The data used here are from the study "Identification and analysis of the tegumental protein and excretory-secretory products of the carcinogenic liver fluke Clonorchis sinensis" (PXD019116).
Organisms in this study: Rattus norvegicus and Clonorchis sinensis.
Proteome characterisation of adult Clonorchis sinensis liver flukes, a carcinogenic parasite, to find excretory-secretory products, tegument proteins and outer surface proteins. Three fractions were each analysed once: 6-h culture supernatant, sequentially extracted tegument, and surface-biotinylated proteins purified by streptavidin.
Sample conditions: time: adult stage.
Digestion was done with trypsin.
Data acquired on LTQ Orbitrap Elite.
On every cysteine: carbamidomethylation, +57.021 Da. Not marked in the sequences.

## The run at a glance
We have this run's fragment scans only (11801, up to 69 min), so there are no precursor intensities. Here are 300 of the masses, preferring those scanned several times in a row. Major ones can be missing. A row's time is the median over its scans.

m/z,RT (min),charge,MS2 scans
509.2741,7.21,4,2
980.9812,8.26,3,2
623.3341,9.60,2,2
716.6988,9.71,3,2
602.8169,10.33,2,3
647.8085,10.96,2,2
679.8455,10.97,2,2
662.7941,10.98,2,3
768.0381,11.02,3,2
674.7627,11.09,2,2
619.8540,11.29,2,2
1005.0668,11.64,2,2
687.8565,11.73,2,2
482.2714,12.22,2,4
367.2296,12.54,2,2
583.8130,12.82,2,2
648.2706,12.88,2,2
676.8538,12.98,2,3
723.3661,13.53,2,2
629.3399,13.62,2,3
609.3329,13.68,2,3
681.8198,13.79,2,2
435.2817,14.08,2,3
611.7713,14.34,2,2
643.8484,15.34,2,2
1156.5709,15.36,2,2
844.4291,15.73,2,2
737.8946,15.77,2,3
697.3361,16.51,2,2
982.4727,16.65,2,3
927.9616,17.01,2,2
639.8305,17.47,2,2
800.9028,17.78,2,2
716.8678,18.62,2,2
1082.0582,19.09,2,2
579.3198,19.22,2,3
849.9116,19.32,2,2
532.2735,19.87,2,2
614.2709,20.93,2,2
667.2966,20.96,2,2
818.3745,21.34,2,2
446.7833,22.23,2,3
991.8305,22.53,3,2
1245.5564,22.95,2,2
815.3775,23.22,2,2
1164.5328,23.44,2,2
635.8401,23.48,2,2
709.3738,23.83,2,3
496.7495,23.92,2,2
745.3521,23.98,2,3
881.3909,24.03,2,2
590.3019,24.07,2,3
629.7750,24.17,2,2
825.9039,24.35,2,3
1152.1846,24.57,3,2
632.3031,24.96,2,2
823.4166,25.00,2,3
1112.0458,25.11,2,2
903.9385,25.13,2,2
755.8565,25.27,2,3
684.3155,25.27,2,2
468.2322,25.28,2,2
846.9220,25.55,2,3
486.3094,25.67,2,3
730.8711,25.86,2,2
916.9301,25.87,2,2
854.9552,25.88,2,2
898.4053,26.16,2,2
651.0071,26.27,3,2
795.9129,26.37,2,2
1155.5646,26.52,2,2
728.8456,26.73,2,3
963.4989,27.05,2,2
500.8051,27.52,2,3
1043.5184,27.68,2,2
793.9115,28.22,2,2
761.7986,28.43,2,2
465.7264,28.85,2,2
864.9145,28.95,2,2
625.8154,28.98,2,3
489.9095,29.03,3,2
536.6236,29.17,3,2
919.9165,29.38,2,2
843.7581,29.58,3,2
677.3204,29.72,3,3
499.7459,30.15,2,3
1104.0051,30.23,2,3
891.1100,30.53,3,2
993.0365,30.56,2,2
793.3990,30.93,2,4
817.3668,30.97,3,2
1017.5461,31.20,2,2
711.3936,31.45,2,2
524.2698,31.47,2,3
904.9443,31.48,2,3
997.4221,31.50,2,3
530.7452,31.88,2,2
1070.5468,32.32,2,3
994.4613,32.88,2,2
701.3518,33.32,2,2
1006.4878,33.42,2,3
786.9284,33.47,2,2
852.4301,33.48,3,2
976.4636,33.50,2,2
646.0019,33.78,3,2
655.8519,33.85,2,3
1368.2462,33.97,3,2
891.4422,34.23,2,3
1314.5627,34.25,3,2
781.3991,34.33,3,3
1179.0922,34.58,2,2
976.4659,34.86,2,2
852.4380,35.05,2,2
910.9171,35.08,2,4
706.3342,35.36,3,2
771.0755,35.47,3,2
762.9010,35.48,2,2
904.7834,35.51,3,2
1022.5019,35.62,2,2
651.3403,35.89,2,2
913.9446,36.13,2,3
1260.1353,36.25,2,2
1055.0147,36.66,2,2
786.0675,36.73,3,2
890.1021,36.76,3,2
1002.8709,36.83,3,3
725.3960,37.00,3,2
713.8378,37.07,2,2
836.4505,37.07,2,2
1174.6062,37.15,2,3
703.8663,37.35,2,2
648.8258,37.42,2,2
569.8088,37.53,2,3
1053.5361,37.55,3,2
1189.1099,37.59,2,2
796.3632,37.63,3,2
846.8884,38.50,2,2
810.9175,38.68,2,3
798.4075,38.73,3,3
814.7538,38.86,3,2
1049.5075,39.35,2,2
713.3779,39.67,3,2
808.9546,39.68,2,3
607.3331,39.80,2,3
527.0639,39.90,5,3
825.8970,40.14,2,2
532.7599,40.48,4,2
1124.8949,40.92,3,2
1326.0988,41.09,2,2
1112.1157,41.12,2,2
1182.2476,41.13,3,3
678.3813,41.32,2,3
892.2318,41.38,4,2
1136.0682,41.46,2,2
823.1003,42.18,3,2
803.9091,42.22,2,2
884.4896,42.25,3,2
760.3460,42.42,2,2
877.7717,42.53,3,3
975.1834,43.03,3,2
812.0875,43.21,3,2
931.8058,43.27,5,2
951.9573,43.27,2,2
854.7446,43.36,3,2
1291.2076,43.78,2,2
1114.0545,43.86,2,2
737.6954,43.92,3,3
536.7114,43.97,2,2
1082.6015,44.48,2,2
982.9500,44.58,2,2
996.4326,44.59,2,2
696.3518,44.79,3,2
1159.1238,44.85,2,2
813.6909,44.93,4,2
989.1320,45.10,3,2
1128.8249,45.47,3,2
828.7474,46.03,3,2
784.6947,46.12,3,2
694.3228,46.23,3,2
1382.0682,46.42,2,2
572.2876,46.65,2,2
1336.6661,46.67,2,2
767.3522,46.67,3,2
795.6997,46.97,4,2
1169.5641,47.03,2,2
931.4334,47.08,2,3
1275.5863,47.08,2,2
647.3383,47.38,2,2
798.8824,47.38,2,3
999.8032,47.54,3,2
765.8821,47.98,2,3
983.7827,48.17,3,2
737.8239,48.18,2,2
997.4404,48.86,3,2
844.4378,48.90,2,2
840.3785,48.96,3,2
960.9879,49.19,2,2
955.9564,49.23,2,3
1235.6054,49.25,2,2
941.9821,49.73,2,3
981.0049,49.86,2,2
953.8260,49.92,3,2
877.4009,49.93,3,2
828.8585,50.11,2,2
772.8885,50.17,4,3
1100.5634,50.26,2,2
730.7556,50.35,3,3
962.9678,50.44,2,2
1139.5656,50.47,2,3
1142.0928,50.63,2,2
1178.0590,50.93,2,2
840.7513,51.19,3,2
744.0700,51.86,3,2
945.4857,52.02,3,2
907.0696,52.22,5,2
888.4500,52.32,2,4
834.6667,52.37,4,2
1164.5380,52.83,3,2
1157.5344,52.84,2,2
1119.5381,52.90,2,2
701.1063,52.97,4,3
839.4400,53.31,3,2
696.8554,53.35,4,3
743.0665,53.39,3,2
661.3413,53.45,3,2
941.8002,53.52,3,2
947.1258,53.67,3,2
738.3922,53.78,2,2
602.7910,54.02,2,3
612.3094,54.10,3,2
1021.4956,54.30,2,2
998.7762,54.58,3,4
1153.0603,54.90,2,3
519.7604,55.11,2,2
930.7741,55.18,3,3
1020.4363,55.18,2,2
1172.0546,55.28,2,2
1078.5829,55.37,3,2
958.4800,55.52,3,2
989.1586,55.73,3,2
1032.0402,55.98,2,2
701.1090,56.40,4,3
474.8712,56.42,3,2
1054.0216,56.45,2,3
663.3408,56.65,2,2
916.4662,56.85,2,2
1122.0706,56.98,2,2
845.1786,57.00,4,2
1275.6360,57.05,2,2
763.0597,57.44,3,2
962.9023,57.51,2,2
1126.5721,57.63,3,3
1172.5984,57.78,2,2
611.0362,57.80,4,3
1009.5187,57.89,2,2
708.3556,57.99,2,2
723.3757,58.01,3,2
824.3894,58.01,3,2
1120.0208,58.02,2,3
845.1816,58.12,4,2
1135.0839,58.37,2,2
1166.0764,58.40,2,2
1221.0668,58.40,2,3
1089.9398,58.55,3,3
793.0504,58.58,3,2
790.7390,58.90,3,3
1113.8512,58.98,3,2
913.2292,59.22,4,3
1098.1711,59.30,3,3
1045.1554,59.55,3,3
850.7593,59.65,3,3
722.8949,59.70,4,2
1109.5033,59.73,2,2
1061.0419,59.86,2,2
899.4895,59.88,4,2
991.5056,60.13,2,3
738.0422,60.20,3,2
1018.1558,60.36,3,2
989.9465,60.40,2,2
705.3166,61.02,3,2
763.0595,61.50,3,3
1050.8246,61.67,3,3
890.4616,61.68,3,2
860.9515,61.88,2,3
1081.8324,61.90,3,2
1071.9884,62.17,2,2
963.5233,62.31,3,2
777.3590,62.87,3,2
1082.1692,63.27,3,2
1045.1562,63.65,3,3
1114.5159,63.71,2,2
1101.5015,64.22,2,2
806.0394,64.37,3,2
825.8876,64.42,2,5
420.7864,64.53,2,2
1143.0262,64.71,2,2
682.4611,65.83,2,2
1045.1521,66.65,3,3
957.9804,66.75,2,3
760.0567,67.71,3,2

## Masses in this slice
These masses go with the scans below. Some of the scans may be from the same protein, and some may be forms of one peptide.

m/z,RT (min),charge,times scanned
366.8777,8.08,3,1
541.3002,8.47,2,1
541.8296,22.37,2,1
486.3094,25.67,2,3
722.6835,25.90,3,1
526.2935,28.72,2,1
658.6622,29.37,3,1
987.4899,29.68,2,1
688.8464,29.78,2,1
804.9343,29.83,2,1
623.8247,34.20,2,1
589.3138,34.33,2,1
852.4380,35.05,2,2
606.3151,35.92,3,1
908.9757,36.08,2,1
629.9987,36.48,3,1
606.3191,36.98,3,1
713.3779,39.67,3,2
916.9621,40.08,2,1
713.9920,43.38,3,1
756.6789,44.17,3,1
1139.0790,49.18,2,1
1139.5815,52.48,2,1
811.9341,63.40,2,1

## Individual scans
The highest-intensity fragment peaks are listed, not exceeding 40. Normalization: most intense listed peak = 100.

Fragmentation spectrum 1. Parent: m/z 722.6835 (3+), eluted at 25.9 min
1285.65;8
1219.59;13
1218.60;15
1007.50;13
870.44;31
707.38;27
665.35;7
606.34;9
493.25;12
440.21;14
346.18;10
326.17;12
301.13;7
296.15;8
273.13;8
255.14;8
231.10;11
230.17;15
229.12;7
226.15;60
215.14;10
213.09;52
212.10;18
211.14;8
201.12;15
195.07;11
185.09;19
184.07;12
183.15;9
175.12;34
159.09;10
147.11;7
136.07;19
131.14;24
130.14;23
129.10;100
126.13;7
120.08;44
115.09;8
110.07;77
Peptide matches:
  [Gln->pyro-Glu]-QGDPKPDINPNHYTLFGNR, probability 90%
Source protein: Glutathione S-transferase omega-1 (CLF_105893, H2KTR3)
Ions assigned:
110.07  imm. H
120.08  imm. F
175.12  y1
870.44  y7
707.38  y6
136.07  imm. Y
1218.60  y10
440.21  int. PDIN
1007.50  y8
326.17  int. PDI
493.25  y4
346.18  y3
606.34  y5

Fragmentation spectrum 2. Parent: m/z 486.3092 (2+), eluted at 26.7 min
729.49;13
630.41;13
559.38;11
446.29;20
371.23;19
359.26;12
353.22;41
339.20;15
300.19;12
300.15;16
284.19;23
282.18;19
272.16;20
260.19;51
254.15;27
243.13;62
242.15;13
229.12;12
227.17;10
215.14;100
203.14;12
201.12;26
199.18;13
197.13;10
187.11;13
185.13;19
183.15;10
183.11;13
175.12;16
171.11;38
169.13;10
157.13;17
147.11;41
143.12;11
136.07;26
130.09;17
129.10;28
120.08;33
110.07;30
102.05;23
Peptide matches:
  LEVALSVLK, probability 99%
Source protein: Glutathione S-transferase omega-1 (CLF_105893, H2KTR3)
Ions assigned:
215.14  a2
243.13  b2
260.19  y2
147.11  y1
129.10  y1-H2O
254.15  int. ALS-H2O
284.19  int. VAL
102.05  imm. E
446.29  y4
272.16  int. ALS
371.23  int. VALS
282.18  int. LSV-H2O
130.09  y1-NH3
300.15  int. EVA
729.49  y7
630.41  y6
359.26  y3
300.19  int. LSV
559.38  y5

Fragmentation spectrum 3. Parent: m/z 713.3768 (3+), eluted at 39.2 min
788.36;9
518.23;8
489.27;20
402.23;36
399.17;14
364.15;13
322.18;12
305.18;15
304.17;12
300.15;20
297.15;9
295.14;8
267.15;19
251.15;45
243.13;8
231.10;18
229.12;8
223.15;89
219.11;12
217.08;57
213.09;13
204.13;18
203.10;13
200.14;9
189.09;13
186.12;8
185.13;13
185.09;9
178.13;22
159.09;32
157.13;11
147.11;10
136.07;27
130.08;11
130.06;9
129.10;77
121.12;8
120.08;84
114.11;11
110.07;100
Peptide matches:
  HIALDAKPDWFLEISPTGK, probability 90%
Source protein: Glutathione S-transferase omega-1 (CLF_105893, H2KTR3)
Ions assigned:
110.07  imm. H
223.15  a2
120.08  imm. F
129.10  y1-H2O
251.15  b2
402.23  y4
159.09  imm. W
300.15  int. ALD
489.27  y5
204.13  y2
305.18  y3
399.17  int. PDW
213.09  int. PD
185.13  int. IA
322.18  b3
304.17  b3-H2O
157.13  int. IA-CO
130.08  y1-NH3
147.11  y1
185.09  int. SP
200.14  int. AK
788.36  int. PDWFLE
186.12  y2-H2O
229.12  int. LD
243.13  int. LE

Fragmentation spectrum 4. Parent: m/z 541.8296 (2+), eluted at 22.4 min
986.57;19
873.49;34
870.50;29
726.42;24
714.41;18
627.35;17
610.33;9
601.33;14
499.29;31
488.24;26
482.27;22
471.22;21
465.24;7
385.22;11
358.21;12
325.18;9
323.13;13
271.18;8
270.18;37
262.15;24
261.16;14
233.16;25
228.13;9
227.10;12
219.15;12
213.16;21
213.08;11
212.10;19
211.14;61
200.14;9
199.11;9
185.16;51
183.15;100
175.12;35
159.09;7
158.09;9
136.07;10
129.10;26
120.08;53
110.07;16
Peptide matches:
  LVGVLLPESR, probability 99%
Source protein: Ankyrin (CLF_110476, H2KSW0)
Ions assigned:
185.16  a2
270.18  b3
175.12  y1
870.50  y8
488.24  y4
262.15  y2
471.22  y4-NH3
213.16  b2
714.41  y6
601.33  y5
158.09  y1-NH3

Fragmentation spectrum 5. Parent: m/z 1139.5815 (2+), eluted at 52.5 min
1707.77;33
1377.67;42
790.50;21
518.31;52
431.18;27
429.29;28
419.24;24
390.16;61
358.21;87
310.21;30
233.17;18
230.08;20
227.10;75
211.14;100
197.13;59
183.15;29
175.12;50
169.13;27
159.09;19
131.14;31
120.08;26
Peptide matches:
  VPLFLTNDGQMIVESDVIMR as its M+1 isotope, probability 90%
Source protein: Glutathione S-transferase omega-1 (CLF_105893, H2KTR3)
Ions assigned:
358.21  int. PLF
197.13  b2
518.31  y4
175.12  y1
1377.67  y12
1707.77  y15
310.21  b3
431.18  int. VESD
169.13  a2
120.08  imm. F
419.24  y3

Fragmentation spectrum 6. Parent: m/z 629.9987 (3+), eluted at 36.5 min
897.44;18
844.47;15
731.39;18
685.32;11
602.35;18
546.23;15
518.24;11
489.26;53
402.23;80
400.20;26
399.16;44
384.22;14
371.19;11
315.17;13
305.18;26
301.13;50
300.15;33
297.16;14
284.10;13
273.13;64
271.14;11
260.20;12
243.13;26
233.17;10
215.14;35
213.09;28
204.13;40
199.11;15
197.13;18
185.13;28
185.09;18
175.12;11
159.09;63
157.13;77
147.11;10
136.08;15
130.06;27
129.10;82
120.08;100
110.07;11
Against scan 3, the neutral mass is about 250.13 Da lighter. The peaks in common include scan 3's y1, y2, y3, y4 and y5.
Peptide matches:
  ALDAKPDWFLEISPTGK, probability 99%
Source protein: Glutathione S-transferase omega-1 (CLF_105893, H2KTR3)
Ions assigned:
120.08  imm. F
129.10  y1-H2O
402.23  y4
157.13  a2
159.09  imm. W
489.26  y5
399.16  int. PDW
204.13  y2
215.14  int. LE-CO
300.15  b3
185.13  b2
213.09  int. PD
305.18  y3
243.13  int. LE
602.35  y6
185.09  int. SP
731.39  y7
897.44  b8
199.11  int. PT
546.23  int. PDWF
844.47  y8
384.22  y4-H2O
315.17  int. DAK
371.19  b4
147.11  y1

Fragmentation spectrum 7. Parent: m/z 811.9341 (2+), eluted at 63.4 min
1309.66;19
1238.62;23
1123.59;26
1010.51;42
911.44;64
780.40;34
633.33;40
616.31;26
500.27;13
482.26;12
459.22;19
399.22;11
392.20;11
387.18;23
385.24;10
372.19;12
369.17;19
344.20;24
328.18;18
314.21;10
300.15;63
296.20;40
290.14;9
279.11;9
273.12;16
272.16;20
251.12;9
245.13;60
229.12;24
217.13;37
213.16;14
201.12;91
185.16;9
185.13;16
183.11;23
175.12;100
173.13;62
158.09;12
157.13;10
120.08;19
Peptide matches:
  LSLADLVMFPFVDR, probability 99%
Source protein: Glutathione S-transferase omega-1 (CLF_105893, H2KTR3)
Ions assigned:
175.12  y1
201.12  b2
911.44  y7
300.15  int. LAD
173.13  a2
245.13  int. FP
1010.51  y8
633.33  y5
296.20  b3-H2O
217.13  int. FP-CO
780.40  y6
616.31  y5-NH3
1123.59  y9
344.20  int. LVM
229.12  int. DL
1238.62  y10
387.18  int. SLAD
183.11  b2-H2O
272.16  int. SLA
459.22  int. DLVM
120.08  imm. F
1309.66  y11
328.18  int. DLV
185.13  int. LA
273.12  y2-NH3
213.16  int. LV
500.27  b5
482.26  b5-H2O
372.19  y3-NH3
158.09  y1-NH3
392.20  int. FPF
399.22  int. ADLV
314.21  b3
157.13  int. LA-CO
385.24  b4
290.14  y2
279.11  int. MF
185.16  int. LV-CO
251.12  int. MF-CO

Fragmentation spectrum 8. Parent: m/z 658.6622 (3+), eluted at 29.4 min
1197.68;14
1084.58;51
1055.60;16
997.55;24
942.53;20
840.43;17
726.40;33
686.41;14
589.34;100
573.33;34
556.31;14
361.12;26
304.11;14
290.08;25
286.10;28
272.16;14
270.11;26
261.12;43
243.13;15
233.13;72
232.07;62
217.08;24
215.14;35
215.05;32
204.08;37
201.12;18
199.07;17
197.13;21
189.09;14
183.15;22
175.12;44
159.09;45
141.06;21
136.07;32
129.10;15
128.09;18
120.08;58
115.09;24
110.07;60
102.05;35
Peptide matches:
  ACELSSELSGTIHPVAFR, probability 90%
Source protein: Glutathione S-transferase omega-1 (CLF_105893, H2KTR3)
Ions assigned:
589.34  y5
232.07  b2
110.07  imm. H
120.08  imm. F
1084.58  y10
175.12  y1
204.08  a2
215.14  int. TI
102.05  imm. E
726.40  y6
286.10  int. SSE-H2O
361.12  b3
290.08  int. CE
217.08  int. SE
997.55  y9
197.13  int. PV
201.12  int. LS
199.07  int. SE-H2O
243.13  int. EL
272.16  int. GTI
189.09  int. SE-CO
304.11  int. SSE

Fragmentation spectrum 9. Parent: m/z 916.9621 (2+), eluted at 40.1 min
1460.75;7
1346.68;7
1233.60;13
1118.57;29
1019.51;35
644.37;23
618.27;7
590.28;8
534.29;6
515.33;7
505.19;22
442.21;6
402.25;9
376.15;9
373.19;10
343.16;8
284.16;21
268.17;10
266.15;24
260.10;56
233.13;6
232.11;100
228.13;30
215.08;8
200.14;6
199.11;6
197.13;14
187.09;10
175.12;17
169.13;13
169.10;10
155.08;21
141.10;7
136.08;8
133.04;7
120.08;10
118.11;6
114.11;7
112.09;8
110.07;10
Peptide matches:
  CVINLDVPYDEIINR, probability 99%
Source protein: GTP:AMP phosphotransferase, mitochondrial (AK3, Q564A6)
Ions assigned:
232.11  a2
260.10  b2
1019.51  y8
228.13  int. IN
1118.57  y9
644.37  y5
505.19  int. PYDE
175.12  y1
197.13  int. VP
1233.60  y10
169.13  int. VP-CO
373.19  b3
376.15  int. PYD
402.25  y3
343.16  int. NLD
136.08  imm. Y
112.09  imm. R-NH3
618.27  int. PYDEI
1346.68  y11
133.04  a1
515.33  y4
200.14  int. IN-CO

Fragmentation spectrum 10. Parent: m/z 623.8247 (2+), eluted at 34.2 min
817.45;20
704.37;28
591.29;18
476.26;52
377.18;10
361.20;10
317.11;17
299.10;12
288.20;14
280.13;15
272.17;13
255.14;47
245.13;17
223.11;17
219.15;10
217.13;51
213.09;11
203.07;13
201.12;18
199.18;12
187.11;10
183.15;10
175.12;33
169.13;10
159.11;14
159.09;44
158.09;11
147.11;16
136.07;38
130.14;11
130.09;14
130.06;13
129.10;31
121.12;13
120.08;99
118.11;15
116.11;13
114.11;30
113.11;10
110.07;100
Peptide matches:
  DSNLLLDGFPR, probability 99%
Source protein: GTP:AMP phosphotransferase, mitochondrial (AK3, Q564A6)
Ions assigned:
120.08  imm. F
476.26  y4
255.14  y2-NH3
175.12  y1
704.37  y6
817.45  y7
591.29  y5
317.11  b3
203.07  b2
272.17  y2
299.10  b3-H2O
158.09  y1-NH3

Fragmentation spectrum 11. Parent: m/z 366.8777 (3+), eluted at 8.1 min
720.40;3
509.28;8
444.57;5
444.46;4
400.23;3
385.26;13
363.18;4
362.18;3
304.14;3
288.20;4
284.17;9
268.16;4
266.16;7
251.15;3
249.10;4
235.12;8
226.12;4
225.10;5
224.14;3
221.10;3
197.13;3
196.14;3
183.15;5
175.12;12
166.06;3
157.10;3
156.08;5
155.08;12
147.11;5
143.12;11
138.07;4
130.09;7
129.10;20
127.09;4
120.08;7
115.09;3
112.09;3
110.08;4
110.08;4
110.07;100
Peptide matches:
  QLHPTHPIR, probability 90%
Source protein: Tyrosine 3-monooxygenase/tryptophan 5-monooxygenase activation protein (CLF_100013, H2KNF5)
Ions assigned:
110.07  imm. H
385.26  y3
175.12  y1
235.12  int. HP
288.20  y2
362.18  b3-NH3
251.15  int. LH
720.40  y6
224.14  b2-H2O
112.09  imm. R-NH3

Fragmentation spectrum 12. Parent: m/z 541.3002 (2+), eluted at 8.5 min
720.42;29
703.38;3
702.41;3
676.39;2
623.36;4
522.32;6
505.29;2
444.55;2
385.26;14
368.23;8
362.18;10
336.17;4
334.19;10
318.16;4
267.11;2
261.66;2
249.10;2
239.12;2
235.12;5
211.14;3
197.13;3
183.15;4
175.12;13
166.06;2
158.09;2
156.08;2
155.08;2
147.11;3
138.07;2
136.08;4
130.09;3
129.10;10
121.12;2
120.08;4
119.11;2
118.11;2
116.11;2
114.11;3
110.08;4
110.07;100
Relative to scan 11, the neutral mass is about 17.03 Da lighter. Recurring here: scan 11's y1, y3 and y6.
Peptide matches:
  [Gln->pyro-Glu]-QLHPTHPIR, probability 95%
Source protein: Tyrosine 3-monooxygenase/tryptophan 5-monooxygenase activation protein (CLF_100013, H2KNF5)
Ions assigned:
110.07  imm. H
720.42  y6
385.26  y3
175.12  y1
362.18  b3
334.19  a3
368.23  y3-NH3
522.32  y4
235.12  int. HP
183.15  int. PI-CO
318.16  int. HPT-H2O
623.36  y5
336.17  int. HPT
211.14  int. PI
702.41  y6-H2O
703.38  y6-NH3
197.13  a2
505.29  y4-NH3
158.09  y1-NH3
239.12  int. TH
261.66  y4²⁺

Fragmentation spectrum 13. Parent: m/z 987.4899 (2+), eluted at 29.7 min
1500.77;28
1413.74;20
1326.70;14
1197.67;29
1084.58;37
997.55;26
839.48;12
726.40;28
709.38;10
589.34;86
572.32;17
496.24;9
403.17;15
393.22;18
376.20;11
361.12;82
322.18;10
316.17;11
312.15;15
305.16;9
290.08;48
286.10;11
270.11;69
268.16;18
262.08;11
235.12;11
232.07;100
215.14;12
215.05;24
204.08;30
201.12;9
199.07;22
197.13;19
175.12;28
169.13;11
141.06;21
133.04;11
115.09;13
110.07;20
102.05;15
The same neutral mass as scan 8, at another charge and at about the same time. The peaks in common include scan 8's b2, b3, y1, y5, y6, y9 and y10.
Peptide matches:
  ACELSSELSGTIHPVAFR, probability 99%
Source protein: Glutathione S-transferase omega-1 (CLF_105893, H2KTR3)
Ions assigned:
232.07  b2
589.34  y5
361.12  b3
290.08  int. CE
1084.58  y10
204.08  a2
1197.67  y11
1500.77  y14
175.12  y1
726.40  y6
997.55  y9
1413.74  y13
110.07  imm. H
197.13  int. PV
268.16  int. PVA
393.22  y3
572.32  y5-NH3
403.17  int. CEL
102.05  imm. E
1326.70  y12
215.14  int. TI
839.48  y7
376.20  y3-NH3
235.12  int. HP
262.08  int. CE-CO
133.04  imm. C(cam)
169.13  int. PV-CO
322.18  y2
709.38  y6-NH3
305.16  y2-NH3
201.12  int. LS

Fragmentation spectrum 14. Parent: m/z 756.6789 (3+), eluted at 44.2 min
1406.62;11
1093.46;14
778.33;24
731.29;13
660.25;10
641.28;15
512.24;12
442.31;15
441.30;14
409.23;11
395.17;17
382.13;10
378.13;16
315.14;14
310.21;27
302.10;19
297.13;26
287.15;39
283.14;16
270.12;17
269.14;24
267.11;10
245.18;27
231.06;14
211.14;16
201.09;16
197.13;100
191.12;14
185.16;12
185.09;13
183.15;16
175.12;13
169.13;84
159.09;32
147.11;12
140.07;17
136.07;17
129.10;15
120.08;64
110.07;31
Peptide matches:
  QTAFDDALAELDSLHEDSYK, probability 90%
Source protein: Tyrosine 3-monooxygenase/tryptophan 5-monooxygenase activation protein (CLF_100013, H2KNF5)
Ions assigned:
120.08  imm. F
110.07  imm. H
778.33  y6
302.10  int. DDA
136.07  imm. Y
378.13  int. FDD
283.14  b3-H2O
641.28  y5
129.10  y1-H2O
1093.46  y9
731.29  b7-H2O
512.24  y4
147.11  y1
1406.62  y12
382.13  int. HED
660.25  b6-H2O

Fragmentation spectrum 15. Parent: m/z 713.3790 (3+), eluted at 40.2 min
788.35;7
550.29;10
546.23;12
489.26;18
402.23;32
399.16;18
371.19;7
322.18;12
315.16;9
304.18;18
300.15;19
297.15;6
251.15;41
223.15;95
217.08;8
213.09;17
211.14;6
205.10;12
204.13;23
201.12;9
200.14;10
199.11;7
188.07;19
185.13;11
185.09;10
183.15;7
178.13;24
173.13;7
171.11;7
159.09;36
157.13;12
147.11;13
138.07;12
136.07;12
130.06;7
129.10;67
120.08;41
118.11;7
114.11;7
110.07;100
Same precursor as scan 3. Shared peaks include scan 3's b2, b3, y1, y2, y4 and y5.
Peptide matches:
  HIALDAKPDWFLEISPTGK, probability 90%
Source protein: Glutathione S-transferase omega-1 (CLF_105893, H2KTR3)
Ions assigned:
110.07  imm. H
223.15  a2
129.10  y1-H2O
120.08  imm. F
251.15  b2
159.09  imm. W
402.23  y4
204.13  y2
300.15  int. ALD
399.16  int. PDW
489.26  y5
304.18  b3-H2O
213.09  int. PD
147.11  y1
157.13  int. IA-CO
322.18  b3
546.23  int. PDWF
185.13  int. IA
550.29  b5
185.09  int. SP
200.14  int. AK
201.12  int. IS
315.16  int. DAK
171.11  int. PT-CO
173.13  int. IS-CO
199.11  int. PT
371.19  int. ALDA
788.35  int. PDWFLE

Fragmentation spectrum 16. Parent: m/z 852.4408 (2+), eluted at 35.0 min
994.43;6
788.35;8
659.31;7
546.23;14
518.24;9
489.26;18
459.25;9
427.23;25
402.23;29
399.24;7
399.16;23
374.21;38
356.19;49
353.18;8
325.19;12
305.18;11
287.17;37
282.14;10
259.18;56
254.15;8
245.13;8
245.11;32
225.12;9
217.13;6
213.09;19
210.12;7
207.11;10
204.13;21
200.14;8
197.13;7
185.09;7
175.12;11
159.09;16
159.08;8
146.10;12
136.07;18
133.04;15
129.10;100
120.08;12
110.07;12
Peptide matches:
  DAKPDWFLEISPTGK, probability 50%
Source protein: Glutathione S-transferase omega-1 (CLF_105893, H2KTR3), if the peptide is right
Ions assigned:
129.10  y1-H2O
287.17  a3
402.23  y4
399.16  int. PDW
204.13  y2
489.26  y5
159.09  imm. W
546.23  int. PDWF
120.08  imm. F
305.18  y3
159.08  a2

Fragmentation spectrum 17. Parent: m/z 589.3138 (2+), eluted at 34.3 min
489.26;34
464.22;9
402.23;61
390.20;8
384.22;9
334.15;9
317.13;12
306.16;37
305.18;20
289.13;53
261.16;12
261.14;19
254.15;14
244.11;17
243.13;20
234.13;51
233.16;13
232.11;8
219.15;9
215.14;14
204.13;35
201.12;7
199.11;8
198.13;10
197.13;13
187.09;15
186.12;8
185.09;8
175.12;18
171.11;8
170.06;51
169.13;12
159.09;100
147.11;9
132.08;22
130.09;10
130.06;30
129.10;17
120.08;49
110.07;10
Against scan 6, this peptide measures about 710.36 Da lighter. Shared peaks include that scan's y1, y2, y3, y4 and y5.
Peptide matches:
  WFLEISPTGK, probability 99%
Source protein: Glutathione S-transferase omega-1 (CLF_105893, H2KTR3)
Ions assigned:
159.09  imm. W
402.23  y4
120.08  imm. F
306.16  a2
204.13  y2
489.26  y5
305.18  y3
243.13  int. LE
129.10  y1-H2O
215.14  int. LE-CO
233.16  int. FL-CO
261.16  int. FL
130.09  y1-NH3
334.15  b2
147.11  y1
384.22  y4-H2O
171.11  int. PT-CO
185.09  int. SP
390.20  int. FLE
199.11  int. PT
186.12  y2-H2O
201.12  int. IS

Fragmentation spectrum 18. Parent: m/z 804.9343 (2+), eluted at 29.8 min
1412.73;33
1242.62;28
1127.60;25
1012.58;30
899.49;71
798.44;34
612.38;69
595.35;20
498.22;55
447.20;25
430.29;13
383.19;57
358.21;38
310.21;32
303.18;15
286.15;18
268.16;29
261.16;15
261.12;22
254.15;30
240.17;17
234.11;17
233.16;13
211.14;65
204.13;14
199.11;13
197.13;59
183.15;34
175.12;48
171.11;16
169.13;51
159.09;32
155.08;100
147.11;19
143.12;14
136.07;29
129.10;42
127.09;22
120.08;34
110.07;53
Peptide matches:
  VPGLDDITGEPLVQR, probability 99%
Source protein: GTP:AMP phosphotransferase, mitochondrial (AK3, Q564A6)
Ions assigned:
899.49  y8
612.38  y5
197.13  b2
383.19  int. PGLD
498.22  int. PGLDD
169.13  a2
175.12  y1
798.44  y7
1412.73  y13
310.21  int. PLV
254.15  b3
1012.58  y9
268.16  int. PGL
1242.62  y11
1127.60  y10
595.35  y5-NH3
286.15  y2-NH3
303.18  y2

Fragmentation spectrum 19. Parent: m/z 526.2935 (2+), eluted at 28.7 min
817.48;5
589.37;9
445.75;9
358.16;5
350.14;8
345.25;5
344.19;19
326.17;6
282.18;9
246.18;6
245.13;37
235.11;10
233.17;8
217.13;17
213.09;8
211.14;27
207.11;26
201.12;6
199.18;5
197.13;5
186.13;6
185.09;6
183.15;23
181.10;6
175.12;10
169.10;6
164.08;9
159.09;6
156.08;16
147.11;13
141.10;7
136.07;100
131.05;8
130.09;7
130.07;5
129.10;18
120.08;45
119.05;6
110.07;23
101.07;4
Peptide matches:
  YADLPFVVK, probability 85%
Source protein: Aldehyde dehydrogenase, mitochondrial (CSKR_101260, A0A8T1LUY3)
Ions assigned:
136.07  imm. Y
120.08  imm. F
245.13  int. PF
207.11  a2
129.10  y1-H2O
147.11  y1
235.11  b2
589.37  y5
350.14  b3
130.09  y1-NH3
326.17  int. DLP
246.18  y2
345.25  y3
817.48  y7

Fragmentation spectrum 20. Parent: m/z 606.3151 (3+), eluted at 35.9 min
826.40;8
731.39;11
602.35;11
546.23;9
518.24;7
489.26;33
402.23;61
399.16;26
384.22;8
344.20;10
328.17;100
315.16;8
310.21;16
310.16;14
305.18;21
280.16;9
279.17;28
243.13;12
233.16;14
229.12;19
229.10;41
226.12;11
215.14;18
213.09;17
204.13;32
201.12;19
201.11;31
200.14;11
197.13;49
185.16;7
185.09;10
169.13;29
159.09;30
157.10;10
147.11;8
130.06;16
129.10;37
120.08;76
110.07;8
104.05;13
Against scan 6, this peptide measures about 71.05 Da lighter. Shared peaks include that scan's y1, y2, y3, y4, y5, y6 and y7. Moved by the same mass: scan 6's b8 to 826.40 (b7 here).
Peptide matches:
  LDAKPDWFLEISPTGK, probability 90%
Source protein: Glutathione S-transferase omega-1 (CLF_105893, H2KTR3)
Ions assigned:
120.08  imm. F
402.23  y4
129.10  y1-H2O
489.26  y5
204.13  y2
159.09  imm. W
399.16  int. PDW
305.18  y3
229.12  b2
201.12  a2
731.39  y7
602.35  y6
546.23  int. PDWF
147.11  y1
826.40  b7
315.16  int. DAK
384.22  y4-H2O

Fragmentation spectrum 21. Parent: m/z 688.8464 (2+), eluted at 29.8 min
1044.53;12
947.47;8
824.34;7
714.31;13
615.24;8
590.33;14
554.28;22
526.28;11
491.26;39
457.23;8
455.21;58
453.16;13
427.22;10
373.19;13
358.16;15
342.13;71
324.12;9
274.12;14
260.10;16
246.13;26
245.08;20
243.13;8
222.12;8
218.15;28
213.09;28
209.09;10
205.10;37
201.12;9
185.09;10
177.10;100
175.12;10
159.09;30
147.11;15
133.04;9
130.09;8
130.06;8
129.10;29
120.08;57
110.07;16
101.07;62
Peptide matches:
  GFQPDELVCIAK, probability 99%
Source protein: Tyrosine 3-monooxygenase/tryptophan 5-monooxygenase activation protein (CLF_100013, H2KNF5)
Ions assigned:
177.10  a2
342.13  int. PDE
101.07  imm. Q
455.21  int. PDEL
120.08  imm. F
491.26  y4
205.10  b2
129.10  y1-H2O
218.15  y2
554.28  int. PDELV
147.11  y1
358.16  int. DEL
590.33  y5
373.19  int. FQP
714.31  int. PDELVC
1044.53  y9
133.04  imm. C(cam)
324.12  int. PDE-H2O
201.12  y2-NH3
457.23  int. DELV
947.47  y8
130.09  y1-NH3

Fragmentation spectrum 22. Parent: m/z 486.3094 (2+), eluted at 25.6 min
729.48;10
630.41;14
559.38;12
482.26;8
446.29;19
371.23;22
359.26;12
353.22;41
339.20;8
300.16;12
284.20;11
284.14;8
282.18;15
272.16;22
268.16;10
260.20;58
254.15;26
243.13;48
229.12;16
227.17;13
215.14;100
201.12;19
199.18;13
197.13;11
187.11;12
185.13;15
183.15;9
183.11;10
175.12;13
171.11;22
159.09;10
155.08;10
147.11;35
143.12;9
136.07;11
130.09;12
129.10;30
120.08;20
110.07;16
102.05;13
Same precursor as scan 2. Shared peaks include scan 2's b2, y1, y2, y3, y4, y5, y6 and y7.
Peptide matches:
  LEVALSVLK, probability 99%
Source protein: Glutathione S-transferase omega-1 (CLF_105893, H2KTR3)
Ions assigned:
215.14  a2
260.20  y2
243.13  b2
147.11  y1
129.10  y1-H2O
254.15  int. ALS-H2O
171.11  int. VA
272.16  int. ALS
371.23  int. VALS
201.12  int. LS
446.29  y4
229.12  int. EV
185.13  int. AL
630.41  y6
102.05  imm. E
130.09  y1-NH3
559.38  y5
187.11  int. SV
359.26  y3
300.16  int. EVA
284.20  int. VAL
183.11  int. LS-H2O
729.48  y7
143.12  int. VA-CO

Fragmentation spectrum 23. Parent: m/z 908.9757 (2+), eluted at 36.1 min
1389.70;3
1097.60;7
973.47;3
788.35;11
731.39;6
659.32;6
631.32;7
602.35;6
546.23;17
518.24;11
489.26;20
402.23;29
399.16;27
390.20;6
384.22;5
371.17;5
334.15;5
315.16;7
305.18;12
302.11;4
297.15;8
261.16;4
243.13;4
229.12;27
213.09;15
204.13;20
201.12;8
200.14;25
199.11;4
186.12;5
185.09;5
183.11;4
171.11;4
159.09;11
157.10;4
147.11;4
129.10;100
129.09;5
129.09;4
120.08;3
The same neutral mass as scan 20, at another charge and at about the same time. Recurring here: scan 20's b2, y1, y2, y3, y4, y5, y6 and y7.
Peptide matches:
  LDAKPDWFLEISPTGK, probability 99%
Source protein: Glutathione S-transferase omega-1 (CLF_105893, H2KTR3)
Ions assigned:
129.10  y1-H2O
402.23  y4
399.16  int. PDW
229.12  b2
204.13  y2
489.26  y5
546.23  int. PDWF
305.18  y3
788.35  int. PDWFLE
159.09  imm. W
201.12  a2
315.16  int. DAK
659.32  int. PDWFL
602.35  y6
390.20  int. FLE
731.39  y7
186.12  y2-H2O
384.22  y4-H2O
147.11  y1
973.47  b8
1389.70  y12
120.08  imm. F

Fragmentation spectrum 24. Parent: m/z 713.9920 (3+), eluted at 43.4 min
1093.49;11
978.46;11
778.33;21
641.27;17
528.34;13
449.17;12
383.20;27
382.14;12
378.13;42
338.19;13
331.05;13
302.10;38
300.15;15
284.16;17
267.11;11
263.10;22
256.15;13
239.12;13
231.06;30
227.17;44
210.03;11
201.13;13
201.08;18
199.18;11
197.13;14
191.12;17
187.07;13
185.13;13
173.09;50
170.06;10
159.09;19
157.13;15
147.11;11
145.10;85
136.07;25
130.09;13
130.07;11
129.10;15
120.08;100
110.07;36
Against scan 14, the neutral mass is about 128.06 Da lighter. Shared peaks include that scan's y1, y5 and y6.
Peptide matches:
  TAFDDALAELDSLHEDSYK, probability 90%
Source protein: Tyrosine 3-monooxygenase/tryptophan 5-monooxygenase activation protein (CLF_100013, H2KNF5)
Ions assigned:
120.08  imm. F
145.10  a2
173.09  b2
378.13  int. FDD
302.10  int. DDA
110.07  imm. H
231.06  int. DD
136.07  imm. Y
263.10  int. FD
778.33  y6
201.08  int. AE
641.27  y5
300.15  int. DAL
157.13  int. AL-CO
129.10  y1-H2O
130.09  y1-NH3
201.13  int. SL
187.07  int. DA
185.13  int. AL
449.17  int. AFDD
147.11  y1
978.46  y8
1093.49  y9
267.11  int. HE

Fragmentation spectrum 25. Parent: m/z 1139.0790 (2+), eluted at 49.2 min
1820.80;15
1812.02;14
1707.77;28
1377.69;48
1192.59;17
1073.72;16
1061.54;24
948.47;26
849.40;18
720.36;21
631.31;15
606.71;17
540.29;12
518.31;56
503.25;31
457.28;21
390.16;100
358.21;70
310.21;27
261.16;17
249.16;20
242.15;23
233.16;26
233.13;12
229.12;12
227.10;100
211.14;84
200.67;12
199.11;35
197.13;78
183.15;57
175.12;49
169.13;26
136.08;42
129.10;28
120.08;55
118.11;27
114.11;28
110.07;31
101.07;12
Peptide matches:
  VPLFLTNDGQMIVESDVIMR, probability 99%
Source protein: Glutathione S-transferase omega-1 (CLF_105893, H2KTR3)
Ions assigned:
197.13  b2
358.21  int. PLF
518.31  y4
120.08  imm. F
175.12  y1
1377.69  y12
310.21  b3
948.47  y8
169.13  a2
1061.54  y9
720.36  y6
457.28  b4
849.40  y7
1192.59  y10
101.07  imm. Q

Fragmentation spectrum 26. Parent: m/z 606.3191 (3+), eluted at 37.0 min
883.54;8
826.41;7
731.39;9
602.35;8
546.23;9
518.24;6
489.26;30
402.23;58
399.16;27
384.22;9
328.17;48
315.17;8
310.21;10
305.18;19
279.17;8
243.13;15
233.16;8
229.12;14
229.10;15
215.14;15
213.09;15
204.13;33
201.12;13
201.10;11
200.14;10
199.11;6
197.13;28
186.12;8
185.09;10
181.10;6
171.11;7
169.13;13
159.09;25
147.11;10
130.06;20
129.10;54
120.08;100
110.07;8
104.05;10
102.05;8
Same neutral mass as scan 23, at another charge. The peaks in common include scan 23's b2, y1, y2, y3, y4, y5, y6 and y7.
Peptide matches:
  LDAKPDWFLEISPTGK, probability 99%
Source protein: Glutathione S-transferase omega-1 (CLF_105893, H2KTR3)
Ions assigned:
120.08  imm. F
402.23  y4
129.10  y1-H2O
204.13  y2
489.26  y5
399.16  int. PDW
159.09  imm. W
305.18  y3
213.09  int. PD
215.14  int. LE-CO
243.13  int. LE
229.12  b2
201.12  a2
185.09  int. SP
200.14  int. AK
147.11  y1
546.23  int. PDWF
731.39  y7
384.22  y4-H2O
186.12  y2-H2O
102.05  imm. E
315.17  int. DAK
602.35  y6
826.41  b7
171.11  int. PT-CO
199.11  int. PT
181.10  int. PT-H2O

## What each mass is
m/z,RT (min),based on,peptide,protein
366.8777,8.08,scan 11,QLHPTHPIR,Tyrosine 3-monooxygenase/tryptophan 5-monooxygenase activation protein (H2KNF5)
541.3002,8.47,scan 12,[Gln->pyro-Glu]-QLHPTHPIR,Tyrosine 3-monooxygenase/tryptophan 5-monooxygenase activation protein (H2KNF5)
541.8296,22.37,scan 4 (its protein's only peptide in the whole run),LVGVLLPESR,Ankyrin (H2KSW0) (rests on one peptide)
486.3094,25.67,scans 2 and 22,LEVALSVLK,Glutathione S-transferase omega-1 (H2KTR3)
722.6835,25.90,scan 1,[Gln->pyro-Glu]-QGDPKPDINPNHYTLFGNR,Glutathione S-transferase omega-1 (H2KTR3)
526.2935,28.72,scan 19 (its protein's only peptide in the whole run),YADLPFVVK,"Aldehyde dehydrogenase, mitochondrial (A0A8T1LUY3) (rests on one peptide)"
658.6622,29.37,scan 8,ACELSSELSGTIHPVAFR,Glutathione S-transferase omega-1 (H2KTR3)
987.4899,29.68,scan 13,ACELSSELSGTIHPVAFR,Glutathione S-transferase omega-1 (H2KTR3)
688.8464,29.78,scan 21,GFQPDELVCIAK,Tyrosine 3-monooxygenase/tryptophan 5-monooxygenase activation protein (H2KNF5)
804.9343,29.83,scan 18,VPGLDDITGEPLVQR,AK3
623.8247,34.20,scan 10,DSNLLLDGFPR,AK3
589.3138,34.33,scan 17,WFLEISPTGK,Glutathione S-transferase omega-1 (H2KTR3)
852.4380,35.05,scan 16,DAKPDWFLEISPTGK (only a guess),"Glutathione S-transferase omega-1 (H2KTR3), if the peptide is right"
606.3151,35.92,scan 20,LDAKPDWFLEISPTGK,Glutathione S-transferase omega-1 (H2KTR3)
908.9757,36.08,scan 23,LDAKPDWFLEISPTGK,Glutathione S-transferase omega-1 (H2KTR3)
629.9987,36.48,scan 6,ALDAKPDWFLEISPTGK,Glutathione S-transferase omega-1 (H2KTR3)
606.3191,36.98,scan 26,LDAKPDWFLEISPTGK,Glutathione S-transferase omega-1 (H2KTR3)
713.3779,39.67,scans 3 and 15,HIALDAKPDWFLEISPTGK,Glutathione S-transferase omega-1 (H2KTR3)
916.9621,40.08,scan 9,CVINLDVPYDEIINR,AK3
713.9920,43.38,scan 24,TAFDDALAELDSLHEDSYK,Tyrosine 3-monooxygenase/tryptophan 5-monooxygenase activation protein (H2KNF5)
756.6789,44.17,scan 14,QTAFDDALAELDSLHEDSYK,Tyrosine 3-monooxygenase/tryptophan 5-monooxygenase activation protein (H2KNF5)
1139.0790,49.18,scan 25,VPLFLTNDGQMIVESDVIMR,Glutathione S-transferase omega-1 (H2KTR3)
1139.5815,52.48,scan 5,VPLFLTNDGQMIVESDVIMR as its M+1 isotope,Glutathione S-transferase omega-1 (H2KTR3)
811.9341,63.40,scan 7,LSLADLVMFPFVDR,Glutathione S-transferase omega-1 (H2KTR3)

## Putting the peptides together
- Scans 1, 2, 3, 5, 6, 7, 8, 13, 15, 17, 20, 22, 23, 25 and 26: 9 peptides of Glutathione S-transferase omega-1 (CLF_105893, H2KTR3). These scans cover residues 45-63, 86-124, 148-165 and 197-219 of its 281 residues. Scan 16 may belong here too.
- Scans 9, 10 and 18: 3 peptides of GTP:AMP phosphotransferase, mitochondrial (AK3, Q564A6). These scans cover residues 87-97, 113-127 and 150-164 of its 228 residues.
- Scans 11, 12, 14, 21 and 24: 4 peptides of Tyrosine 3-monooxygenase/tryptophan 5-monooxygenase activation protein (CLF_100013, H2KNF5). These scans cover residues 10-21, 171-179 and 205-224 of its 309 residues.